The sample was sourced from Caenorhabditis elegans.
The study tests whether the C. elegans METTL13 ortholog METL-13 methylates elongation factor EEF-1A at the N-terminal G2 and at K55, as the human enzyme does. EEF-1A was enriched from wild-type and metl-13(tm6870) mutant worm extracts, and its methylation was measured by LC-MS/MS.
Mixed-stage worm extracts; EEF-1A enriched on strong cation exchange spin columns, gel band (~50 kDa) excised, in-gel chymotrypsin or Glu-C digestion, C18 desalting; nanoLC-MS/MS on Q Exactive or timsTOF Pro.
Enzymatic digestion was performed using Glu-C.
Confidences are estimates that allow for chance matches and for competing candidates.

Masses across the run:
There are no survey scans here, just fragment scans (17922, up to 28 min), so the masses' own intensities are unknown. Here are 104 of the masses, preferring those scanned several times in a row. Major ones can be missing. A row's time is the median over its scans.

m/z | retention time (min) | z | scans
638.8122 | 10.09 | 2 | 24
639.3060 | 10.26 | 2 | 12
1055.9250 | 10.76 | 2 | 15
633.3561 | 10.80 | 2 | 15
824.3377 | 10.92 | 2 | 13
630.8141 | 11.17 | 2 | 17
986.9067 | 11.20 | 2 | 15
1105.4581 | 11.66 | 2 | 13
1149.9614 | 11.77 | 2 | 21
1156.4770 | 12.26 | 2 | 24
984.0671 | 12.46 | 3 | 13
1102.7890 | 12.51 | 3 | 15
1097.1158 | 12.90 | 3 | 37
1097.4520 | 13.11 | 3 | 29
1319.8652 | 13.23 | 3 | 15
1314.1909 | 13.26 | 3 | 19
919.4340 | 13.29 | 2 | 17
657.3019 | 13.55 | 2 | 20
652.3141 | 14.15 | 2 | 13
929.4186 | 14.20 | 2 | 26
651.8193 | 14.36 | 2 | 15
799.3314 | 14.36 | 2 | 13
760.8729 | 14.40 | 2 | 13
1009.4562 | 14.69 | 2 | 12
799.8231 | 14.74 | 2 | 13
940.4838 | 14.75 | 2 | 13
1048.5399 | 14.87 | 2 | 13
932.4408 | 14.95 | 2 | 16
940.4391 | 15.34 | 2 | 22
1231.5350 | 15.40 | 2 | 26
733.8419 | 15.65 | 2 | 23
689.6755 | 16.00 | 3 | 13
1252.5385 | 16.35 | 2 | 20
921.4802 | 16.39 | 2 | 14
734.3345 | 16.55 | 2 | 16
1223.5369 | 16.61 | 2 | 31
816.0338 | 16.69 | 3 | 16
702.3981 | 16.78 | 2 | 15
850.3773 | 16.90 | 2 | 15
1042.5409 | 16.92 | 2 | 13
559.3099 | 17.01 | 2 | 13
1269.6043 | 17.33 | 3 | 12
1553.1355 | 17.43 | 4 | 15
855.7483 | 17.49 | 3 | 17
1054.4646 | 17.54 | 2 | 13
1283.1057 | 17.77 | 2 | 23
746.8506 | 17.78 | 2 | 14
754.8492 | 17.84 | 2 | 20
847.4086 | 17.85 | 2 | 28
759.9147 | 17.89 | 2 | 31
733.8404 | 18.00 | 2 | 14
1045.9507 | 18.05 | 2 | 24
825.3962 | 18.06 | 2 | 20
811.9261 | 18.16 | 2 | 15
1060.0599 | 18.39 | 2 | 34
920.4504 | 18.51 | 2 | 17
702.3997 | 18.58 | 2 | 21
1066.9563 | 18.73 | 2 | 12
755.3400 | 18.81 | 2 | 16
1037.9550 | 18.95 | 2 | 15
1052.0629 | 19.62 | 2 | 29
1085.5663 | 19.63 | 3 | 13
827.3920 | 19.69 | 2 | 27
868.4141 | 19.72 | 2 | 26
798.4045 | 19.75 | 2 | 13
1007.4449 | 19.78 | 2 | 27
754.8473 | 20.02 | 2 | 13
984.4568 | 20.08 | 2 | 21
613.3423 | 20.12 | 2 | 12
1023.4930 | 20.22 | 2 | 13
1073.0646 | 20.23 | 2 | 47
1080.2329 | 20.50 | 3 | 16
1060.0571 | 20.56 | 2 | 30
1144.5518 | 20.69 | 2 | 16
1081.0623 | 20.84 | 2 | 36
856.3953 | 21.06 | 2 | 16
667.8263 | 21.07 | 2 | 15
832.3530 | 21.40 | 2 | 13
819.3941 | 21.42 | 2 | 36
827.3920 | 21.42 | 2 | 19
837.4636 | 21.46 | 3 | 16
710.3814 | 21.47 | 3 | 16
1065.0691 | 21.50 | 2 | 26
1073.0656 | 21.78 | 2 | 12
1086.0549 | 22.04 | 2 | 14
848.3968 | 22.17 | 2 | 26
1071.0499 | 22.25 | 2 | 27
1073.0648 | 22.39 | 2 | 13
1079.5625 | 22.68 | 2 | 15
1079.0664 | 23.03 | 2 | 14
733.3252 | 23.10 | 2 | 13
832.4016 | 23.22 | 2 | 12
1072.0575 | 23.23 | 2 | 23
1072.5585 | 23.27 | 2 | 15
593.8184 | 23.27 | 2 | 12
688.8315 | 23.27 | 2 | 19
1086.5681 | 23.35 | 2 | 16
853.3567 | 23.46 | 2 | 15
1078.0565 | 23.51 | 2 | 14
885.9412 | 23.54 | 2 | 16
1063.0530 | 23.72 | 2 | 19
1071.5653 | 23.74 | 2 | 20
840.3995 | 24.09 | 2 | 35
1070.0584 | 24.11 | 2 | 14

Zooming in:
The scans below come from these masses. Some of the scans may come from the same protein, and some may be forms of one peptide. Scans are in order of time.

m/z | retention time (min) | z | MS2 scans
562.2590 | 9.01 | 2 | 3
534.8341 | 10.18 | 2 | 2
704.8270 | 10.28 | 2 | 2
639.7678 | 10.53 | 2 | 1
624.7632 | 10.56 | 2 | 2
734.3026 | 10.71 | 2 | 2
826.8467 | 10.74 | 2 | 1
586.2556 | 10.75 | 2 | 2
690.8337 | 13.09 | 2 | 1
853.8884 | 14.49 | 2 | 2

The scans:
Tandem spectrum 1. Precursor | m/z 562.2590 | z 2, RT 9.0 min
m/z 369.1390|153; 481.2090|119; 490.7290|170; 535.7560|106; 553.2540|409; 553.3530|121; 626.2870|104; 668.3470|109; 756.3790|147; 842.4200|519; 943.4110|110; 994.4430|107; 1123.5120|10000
Candidate: SGHSSGLGHRE [probable]
Source protein: Hornerin (HRNR, Q86YZ3, Homo sapiens), a common contaminant
Interpreted peaks:
ion	m/z
y6	668.3470
y8	842.4200
b7	626.2870
y4-NH3	481.2090
precursor-H2O++	553.2540

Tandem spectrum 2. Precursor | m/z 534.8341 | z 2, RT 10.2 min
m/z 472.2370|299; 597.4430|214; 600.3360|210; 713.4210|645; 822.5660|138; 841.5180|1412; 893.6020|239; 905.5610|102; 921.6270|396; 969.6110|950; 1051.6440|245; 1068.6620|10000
Candidate: VKKLKPQVE [probable]
Source protein: Lamin-1 (lmn-1, Q21443)
Interpreted peaks:
ion	m/z
y4	472.2370
y5	600.3360
y6	713.4210
y7	841.5180
y8	969.6110
b5	597.4430
b7	822.5660
b8	921.6270

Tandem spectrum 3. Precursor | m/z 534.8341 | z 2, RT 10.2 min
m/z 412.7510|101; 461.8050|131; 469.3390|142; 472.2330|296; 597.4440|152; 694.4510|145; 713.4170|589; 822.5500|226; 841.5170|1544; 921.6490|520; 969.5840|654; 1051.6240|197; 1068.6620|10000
The same precursor as scan 2 and at about the same time. The peaks in common include scan 2's b5, b7, y4, y6 and y7.
Candidate: VKKLKPQVE [probable]
Source protein: Lamin-1 (lmn-1, Q21443)
Interpreted peaks:
ion	m/z
y4	472.2330
y6	713.4170
y7	841.5170
b5	597.4440
b7	822.5500
y7-NH3++	412.7510

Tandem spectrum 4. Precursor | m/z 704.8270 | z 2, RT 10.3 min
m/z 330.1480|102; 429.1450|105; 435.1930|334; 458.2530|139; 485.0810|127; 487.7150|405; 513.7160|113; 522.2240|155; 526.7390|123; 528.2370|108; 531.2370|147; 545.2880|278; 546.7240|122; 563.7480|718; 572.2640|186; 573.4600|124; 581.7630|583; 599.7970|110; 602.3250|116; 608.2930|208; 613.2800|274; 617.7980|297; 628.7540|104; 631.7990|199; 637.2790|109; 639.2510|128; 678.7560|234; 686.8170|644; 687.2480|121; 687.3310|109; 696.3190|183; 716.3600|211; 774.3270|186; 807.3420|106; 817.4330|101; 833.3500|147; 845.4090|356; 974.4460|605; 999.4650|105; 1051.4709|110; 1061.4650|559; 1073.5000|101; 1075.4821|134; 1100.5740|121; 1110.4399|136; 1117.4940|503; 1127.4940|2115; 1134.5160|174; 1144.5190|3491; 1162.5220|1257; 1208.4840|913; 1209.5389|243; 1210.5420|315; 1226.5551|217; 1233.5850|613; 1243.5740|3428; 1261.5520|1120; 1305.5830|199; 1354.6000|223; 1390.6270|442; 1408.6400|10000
Candidate: TVEKSGNEESTVE [confident]
Source protein: Protein CASC3 (casc-3, G5EDE4)
Interpreted peaks:
ion	m/z
y7	807.3420
b4	458.2530
b5	545.2880
b6	602.3250
b7	716.3600
b8	845.4090
b9	974.4460
b10	1061.4650
b10++	531.2370
b11	1162.5220
b11++	581.7630
b11-H2O	1144.5190
b12-H2O	1243.5740
precursor-NH3++	696.3190
precursor	1408.6400

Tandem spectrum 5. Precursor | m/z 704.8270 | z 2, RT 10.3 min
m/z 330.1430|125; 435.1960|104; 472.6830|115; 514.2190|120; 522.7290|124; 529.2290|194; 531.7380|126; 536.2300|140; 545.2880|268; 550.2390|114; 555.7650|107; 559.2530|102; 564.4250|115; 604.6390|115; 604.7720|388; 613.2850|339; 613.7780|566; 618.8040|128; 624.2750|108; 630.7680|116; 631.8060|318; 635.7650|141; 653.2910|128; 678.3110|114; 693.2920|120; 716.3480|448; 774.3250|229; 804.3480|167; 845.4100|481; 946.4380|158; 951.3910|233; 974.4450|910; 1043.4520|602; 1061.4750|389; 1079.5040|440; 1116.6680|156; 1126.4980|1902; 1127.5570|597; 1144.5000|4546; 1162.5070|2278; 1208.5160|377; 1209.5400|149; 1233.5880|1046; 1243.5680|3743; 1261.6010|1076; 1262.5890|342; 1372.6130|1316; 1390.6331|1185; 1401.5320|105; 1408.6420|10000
Same precursor as scan 4 and at about the same time. Shared peaks include scan 4's b5, b7, b8, b9, b10 and b11.
Candidate: TVEKSGNEESTVE [confident]
Source protein: Protein CASC3 (casc-3, G5EDE4)
Interpreted peaks:
ion	m/z
y6	693.2920
y9	951.3910
y10	1079.5040
y11	1208.5160
y11++	604.7720
b5	545.2880
b7	716.3480
b8	845.4100
b9	974.4450
b10	1061.4750
b11	1162.5070
b12	1261.6010
y10-NH3++	531.7380
b10-H2O	1043.4520
b10-NH3++	522.7290
b11-H2O	1144.5000
b12-H2O	1243.5680
precursor	1408.6420

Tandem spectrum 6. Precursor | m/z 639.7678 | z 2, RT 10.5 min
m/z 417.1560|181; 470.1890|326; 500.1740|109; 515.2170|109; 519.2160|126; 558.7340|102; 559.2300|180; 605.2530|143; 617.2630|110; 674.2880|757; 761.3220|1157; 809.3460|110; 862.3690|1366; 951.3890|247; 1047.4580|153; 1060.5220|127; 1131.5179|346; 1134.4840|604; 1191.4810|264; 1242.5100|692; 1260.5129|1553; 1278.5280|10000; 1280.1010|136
Candidate: SGSGQTSGFGQHE [confident]
Source protein: Hornerin (HRNR, Q86YZ3, Homo sapiens), a common contaminant
Interpreted peaks:
ion	m/z
y5	617.2630
y6	674.2880
y7	761.3220
y8	862.3690
y10	1047.4580
y11	1134.4840
b7	605.2530
b9	809.3460
y10-H2O++	515.2170
y11-H2O++	558.7340
y11-NH3++	559.2300
precursor	1278.5280

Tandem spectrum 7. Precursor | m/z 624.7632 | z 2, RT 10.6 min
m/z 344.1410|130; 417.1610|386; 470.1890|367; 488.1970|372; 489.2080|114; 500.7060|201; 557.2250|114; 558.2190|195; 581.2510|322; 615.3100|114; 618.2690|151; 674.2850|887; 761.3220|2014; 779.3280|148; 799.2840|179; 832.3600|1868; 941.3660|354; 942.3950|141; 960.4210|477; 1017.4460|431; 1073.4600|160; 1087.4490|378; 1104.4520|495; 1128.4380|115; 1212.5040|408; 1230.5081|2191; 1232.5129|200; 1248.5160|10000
Candidate: SGSGQASGFGQHE [confident]
Source protein: Hornerin (HRNR, Q86YZ3, Homo sapiens), a common contaminant
Interpreted peaks:
ion	m/z
y6	674.2850
y7	761.3220
y8	832.3600
y9	960.4210
y10	1017.4460
y11	1104.4520
y12++	581.2510
b9	779.3280
y9-H2O	942.3950
y10-NH3++	500.7060
y11-NH3	1087.4490
b7-H2O	557.2250
b7-NH3	558.2190

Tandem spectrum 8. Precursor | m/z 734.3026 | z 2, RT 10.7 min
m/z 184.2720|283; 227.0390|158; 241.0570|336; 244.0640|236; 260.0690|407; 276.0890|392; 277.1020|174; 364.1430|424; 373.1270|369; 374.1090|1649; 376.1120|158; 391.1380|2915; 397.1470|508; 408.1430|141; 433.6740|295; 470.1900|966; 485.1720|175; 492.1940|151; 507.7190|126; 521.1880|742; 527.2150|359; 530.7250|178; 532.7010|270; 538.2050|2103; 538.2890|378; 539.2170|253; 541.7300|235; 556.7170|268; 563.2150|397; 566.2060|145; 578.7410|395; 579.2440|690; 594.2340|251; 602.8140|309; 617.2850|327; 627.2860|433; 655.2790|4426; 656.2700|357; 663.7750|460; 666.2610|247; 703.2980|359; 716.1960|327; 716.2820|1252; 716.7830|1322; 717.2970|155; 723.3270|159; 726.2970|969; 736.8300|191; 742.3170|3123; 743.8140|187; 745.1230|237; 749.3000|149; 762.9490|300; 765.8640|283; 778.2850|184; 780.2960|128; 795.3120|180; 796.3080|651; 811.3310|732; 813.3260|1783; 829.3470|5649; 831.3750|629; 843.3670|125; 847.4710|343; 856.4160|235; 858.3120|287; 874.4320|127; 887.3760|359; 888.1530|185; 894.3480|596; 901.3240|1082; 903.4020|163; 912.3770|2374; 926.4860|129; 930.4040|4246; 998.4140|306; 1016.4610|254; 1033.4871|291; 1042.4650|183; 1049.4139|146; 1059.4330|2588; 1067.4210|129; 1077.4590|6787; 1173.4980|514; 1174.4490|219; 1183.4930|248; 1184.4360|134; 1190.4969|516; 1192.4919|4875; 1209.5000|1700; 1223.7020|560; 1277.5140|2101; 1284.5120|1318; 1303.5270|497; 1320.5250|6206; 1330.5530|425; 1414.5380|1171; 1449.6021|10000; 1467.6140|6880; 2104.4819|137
Candidate: HGSTSGQSSTFDQE [confident]
Source protein: Hornerin (HRNR, Q86YZ3, Homo sapiens), a common contaminant
Interpreted peaks:
ion	m/z
y4	538.2050
y6	726.2970
y7	813.3260
y9	998.4140
y13	1330.5530
b5	470.1900
b6	527.2150
b7	655.2790
b8	742.3170
b9	829.3470
b10	930.4040
b11	1077.4590
b12	1192.4919
b13	1320.5250
y4-NH3	521.1880
y7-H2O	795.3120
y7-NH3	796.3080
y10-H2O	1067.4210
b9-H2O	811.3310
b10-H2O	912.3770
b11-H2O	1059.4330
b11-NH3++	530.7250
b13-NH3	1303.5270
a7	627.2860

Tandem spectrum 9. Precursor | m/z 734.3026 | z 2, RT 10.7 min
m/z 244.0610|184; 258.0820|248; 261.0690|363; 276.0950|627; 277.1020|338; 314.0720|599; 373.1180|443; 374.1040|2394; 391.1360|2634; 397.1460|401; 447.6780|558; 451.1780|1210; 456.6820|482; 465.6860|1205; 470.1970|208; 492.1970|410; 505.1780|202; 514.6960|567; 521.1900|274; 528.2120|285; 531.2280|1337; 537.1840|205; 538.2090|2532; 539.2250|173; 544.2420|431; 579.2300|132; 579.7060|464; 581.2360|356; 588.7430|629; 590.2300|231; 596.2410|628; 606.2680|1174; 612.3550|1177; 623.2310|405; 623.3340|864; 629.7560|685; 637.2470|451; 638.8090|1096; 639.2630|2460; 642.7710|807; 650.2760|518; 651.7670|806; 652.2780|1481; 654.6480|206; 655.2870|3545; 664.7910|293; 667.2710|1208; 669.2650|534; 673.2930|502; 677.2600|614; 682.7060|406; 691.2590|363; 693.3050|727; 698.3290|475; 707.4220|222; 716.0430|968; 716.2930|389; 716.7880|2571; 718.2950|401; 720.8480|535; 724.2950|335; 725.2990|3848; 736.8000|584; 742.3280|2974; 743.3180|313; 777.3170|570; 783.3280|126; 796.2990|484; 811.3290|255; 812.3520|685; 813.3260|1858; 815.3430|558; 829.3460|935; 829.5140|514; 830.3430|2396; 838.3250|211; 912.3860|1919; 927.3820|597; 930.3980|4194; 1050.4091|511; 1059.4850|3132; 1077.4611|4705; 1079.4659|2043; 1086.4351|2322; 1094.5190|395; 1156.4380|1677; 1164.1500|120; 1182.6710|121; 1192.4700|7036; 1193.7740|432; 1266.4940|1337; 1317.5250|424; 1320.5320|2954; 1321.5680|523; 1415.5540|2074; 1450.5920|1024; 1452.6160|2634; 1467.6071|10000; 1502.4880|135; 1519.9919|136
Same precursor as scan 8 and at about the same time. The peaks in common include scan 8's b7, b9, b10, b11, b12, b13, y4 and y7.
Candidate: HGSTSGQSSTFDQE [confident]
Source protein: Hornerin (HRNR, Q86YZ3, Homo sapiens), a common contaminant
Interpreted peaks:
ion	m/z
y4	538.2090
y5	639.2630
y7	813.3260
b5	470.1970
b7	655.2870
b9	829.3460
b10	930.3980
b11	1077.4611
b11++	539.2250
b12	1192.4700
b13	1320.5320
y4-NH3	521.1900
y7-NH3	796.2990
b8-H2O	724.2950
b9-H2O	811.3290
b10-H2O	912.3860
b13-H2O++	651.7670
precursor-H2O++	725.2990
precursor	1467.6071

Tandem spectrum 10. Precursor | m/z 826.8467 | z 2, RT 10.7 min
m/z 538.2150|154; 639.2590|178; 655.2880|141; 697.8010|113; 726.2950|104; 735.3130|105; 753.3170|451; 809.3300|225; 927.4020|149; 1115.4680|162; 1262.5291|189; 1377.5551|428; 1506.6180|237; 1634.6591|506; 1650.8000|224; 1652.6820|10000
Against scan 8, the neutral mass is about 185.09 Da heavier. Shared peaks include scan 8's y4 and y6. Moved by the same mass: scan 8's b5 to 655.2880 (b7 here), b8 to 927.4020 (b10 here), b10 to 1115.4680 (b12 here), b11 to 1262.5291 (b13 here), b12 to 1377.5551 (b14 here).
Candidate: GQHGSTSGQSSTFDQE [probable]
Source protein: Hornerin (HRNR, Q86YZ3, Homo sapiens), a common contaminant
Interpreted peaks:
ion	m/z
y4	538.2150
y5	639.2590
y6	726.2950
b7	655.2880
b10	927.4020
b12	1115.4680
b13	1262.5291
b14	1377.5551
b15++	753.3170
precursor	1652.6820

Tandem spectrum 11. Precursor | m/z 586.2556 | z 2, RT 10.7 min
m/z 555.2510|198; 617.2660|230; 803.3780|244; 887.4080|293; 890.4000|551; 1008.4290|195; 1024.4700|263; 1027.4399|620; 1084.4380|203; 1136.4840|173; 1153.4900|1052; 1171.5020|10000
Candidate: SGHSSVFGQHE [confident]
Source protein: Hornerin (HRNR, Q86YZ3, Homo sapiens), a common contaminant
Interpreted peaks:
ion	m/z
y5	617.2660
y7	803.3780
y8	890.4000
y9	1027.4399
b6	555.2510
b9	887.4080
b10	1024.4700

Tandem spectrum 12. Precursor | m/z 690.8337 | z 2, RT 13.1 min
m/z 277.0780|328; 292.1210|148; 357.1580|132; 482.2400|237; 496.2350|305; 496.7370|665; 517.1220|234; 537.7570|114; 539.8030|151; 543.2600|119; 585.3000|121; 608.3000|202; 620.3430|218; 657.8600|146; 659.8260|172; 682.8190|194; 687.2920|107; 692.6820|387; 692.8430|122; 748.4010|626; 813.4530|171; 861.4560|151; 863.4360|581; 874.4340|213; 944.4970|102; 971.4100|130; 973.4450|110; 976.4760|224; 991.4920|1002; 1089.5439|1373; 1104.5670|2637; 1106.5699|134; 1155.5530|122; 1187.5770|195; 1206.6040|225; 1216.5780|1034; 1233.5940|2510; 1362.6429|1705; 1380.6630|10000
Candidate: YQSKLQDQIEE [confident]
Source protein: Lamin-1 (lmn-1, Q21443)
Interpreted peaks:
ion	m/z
y9	1089.5439
b5	620.3430
b6	748.4010
b7	863.4360
b8	991.4920
b9	1104.5670
b10	1233.5940
b10-NH3	1216.5780
b10-H2O++	608.3000
precursor	1380.6630

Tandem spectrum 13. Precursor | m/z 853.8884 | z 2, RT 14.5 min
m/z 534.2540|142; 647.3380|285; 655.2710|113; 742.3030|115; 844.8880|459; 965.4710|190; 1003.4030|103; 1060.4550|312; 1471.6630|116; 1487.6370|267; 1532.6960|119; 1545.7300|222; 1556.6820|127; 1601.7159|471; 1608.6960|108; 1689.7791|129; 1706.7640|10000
Candidate: no peptide assigned

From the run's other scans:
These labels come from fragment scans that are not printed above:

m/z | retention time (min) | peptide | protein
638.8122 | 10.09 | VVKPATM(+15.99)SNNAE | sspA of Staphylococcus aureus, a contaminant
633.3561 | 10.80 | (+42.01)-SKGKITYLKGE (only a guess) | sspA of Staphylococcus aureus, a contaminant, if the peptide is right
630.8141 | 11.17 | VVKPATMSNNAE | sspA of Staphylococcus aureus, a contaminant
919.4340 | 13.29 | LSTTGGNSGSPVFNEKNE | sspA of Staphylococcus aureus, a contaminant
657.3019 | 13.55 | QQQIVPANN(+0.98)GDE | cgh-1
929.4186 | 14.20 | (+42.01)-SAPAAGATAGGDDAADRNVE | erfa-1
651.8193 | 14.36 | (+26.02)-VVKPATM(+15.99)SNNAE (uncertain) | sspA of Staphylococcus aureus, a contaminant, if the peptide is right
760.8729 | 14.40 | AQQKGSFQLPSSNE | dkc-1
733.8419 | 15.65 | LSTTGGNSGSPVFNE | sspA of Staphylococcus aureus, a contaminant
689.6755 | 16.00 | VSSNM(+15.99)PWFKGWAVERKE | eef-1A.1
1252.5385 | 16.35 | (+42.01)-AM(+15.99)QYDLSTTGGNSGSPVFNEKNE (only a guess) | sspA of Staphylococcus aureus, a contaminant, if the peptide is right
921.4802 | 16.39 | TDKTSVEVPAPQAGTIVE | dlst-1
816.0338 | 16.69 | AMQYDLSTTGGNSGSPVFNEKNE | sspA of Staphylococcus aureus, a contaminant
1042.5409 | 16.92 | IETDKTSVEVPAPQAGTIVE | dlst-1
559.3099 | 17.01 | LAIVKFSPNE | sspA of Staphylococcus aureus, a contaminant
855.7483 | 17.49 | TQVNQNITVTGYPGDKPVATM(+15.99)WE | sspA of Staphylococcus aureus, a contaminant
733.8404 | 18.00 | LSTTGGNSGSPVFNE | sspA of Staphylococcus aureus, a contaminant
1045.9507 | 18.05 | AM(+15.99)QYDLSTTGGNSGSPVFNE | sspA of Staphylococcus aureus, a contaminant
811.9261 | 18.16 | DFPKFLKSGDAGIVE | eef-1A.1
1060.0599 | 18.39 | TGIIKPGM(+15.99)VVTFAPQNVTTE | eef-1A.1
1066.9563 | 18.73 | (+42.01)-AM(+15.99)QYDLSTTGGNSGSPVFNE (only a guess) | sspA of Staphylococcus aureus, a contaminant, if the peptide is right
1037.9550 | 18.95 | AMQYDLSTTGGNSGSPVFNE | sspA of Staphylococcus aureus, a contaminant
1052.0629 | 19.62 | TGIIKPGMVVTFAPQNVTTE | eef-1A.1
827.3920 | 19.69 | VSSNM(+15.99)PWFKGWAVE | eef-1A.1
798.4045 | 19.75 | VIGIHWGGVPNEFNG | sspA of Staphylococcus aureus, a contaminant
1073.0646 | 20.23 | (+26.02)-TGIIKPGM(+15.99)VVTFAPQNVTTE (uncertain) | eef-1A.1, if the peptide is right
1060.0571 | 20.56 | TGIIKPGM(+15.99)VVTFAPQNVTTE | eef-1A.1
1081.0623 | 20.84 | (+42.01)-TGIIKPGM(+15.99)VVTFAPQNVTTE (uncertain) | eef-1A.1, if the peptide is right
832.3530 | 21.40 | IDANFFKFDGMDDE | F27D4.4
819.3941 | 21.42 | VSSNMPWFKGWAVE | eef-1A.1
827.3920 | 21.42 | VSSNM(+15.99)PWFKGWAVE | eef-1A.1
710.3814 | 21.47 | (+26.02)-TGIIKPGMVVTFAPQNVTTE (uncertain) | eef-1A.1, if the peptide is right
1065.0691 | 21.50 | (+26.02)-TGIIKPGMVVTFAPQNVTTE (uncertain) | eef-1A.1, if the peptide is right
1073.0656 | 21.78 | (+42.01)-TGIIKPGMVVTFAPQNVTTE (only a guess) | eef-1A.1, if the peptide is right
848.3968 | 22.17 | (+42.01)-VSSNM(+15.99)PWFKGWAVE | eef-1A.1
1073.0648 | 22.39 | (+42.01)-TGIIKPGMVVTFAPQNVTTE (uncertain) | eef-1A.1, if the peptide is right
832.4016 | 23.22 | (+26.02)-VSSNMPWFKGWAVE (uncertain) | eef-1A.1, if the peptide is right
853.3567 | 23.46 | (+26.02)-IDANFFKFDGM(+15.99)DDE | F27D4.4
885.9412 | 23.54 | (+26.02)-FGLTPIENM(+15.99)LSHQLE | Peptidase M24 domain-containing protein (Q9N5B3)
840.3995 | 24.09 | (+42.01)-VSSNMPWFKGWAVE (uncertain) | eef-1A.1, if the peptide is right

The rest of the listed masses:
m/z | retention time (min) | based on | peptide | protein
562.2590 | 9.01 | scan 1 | SGHSSGLGHRE | HRNR of Homo sapiens, a contaminant
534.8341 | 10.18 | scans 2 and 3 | VKKLKPQVE | lmn-1
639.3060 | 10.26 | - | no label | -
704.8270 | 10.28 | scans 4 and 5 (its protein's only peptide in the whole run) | TVEKSGNEESTVE | casc-3 (rests on one peptide)
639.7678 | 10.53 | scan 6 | SGSGQTSGFGQHE | HRNR of Homo sapiens, a contaminant
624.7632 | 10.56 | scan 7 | SGSGQASGFGQHE | HRNR of Homo sapiens, a contaminant
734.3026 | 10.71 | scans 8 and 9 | HGSTSGQSSTFDQE | HRNR of Homo sapiens, a contaminant
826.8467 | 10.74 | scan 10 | GQHGSTSGQSSTFDQE | HRNR of Homo sapiens, a contaminant
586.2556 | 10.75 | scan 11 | SGHSSVFGQHE | HRNR of Homo sapiens, a contaminant
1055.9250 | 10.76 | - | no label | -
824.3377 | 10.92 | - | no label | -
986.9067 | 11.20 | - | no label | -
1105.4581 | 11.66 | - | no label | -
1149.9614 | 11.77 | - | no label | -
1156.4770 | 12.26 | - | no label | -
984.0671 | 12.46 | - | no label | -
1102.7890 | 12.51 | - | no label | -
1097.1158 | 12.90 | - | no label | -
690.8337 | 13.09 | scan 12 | YQSKLQDQIEE | lmn-1
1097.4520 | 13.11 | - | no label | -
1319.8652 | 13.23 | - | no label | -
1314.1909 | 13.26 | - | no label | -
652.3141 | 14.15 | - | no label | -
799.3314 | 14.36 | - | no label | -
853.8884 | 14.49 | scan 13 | no label | -
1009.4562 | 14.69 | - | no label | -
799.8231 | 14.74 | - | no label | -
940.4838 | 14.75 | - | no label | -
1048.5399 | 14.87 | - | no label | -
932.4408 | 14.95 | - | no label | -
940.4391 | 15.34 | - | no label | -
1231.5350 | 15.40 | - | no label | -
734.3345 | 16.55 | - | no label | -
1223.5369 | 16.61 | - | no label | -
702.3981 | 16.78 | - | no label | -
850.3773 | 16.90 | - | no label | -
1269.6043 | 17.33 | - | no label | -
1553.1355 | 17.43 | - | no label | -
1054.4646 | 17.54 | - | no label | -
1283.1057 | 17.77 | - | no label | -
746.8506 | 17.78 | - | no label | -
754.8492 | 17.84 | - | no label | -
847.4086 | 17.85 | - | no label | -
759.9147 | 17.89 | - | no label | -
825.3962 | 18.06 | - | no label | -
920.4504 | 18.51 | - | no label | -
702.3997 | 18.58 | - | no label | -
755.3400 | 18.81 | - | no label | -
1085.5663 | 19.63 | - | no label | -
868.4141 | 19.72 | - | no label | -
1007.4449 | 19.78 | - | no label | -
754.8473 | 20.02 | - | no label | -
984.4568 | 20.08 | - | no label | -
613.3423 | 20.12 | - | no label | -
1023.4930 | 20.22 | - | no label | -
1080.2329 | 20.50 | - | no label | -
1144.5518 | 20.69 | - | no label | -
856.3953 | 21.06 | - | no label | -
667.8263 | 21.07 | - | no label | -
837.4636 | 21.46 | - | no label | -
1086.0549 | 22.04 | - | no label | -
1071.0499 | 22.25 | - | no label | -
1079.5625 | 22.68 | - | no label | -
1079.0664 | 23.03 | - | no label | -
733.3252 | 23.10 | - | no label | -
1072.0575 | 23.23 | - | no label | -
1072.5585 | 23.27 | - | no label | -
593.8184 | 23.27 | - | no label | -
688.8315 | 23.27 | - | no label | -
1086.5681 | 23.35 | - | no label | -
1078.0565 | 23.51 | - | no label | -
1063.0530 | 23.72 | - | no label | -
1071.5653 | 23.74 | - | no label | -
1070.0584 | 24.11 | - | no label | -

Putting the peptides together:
- Scans 1, 6, 7, 8, 9, 10 and 11: 6 peptides of Hornerin (HRNR, Q86YZ3, Homo sapiens), a common contaminant. These scans cover residues 340-352, 809-821, 1044-1054, 1278-1288 and 1311-1326 of its 2850 residues.
- Scans 2, 3 and 12: 2 peptides of Lamin-1 (lmn-1, Q21443). These scans cover residues 127-135 and 251-261 of its 566 residues.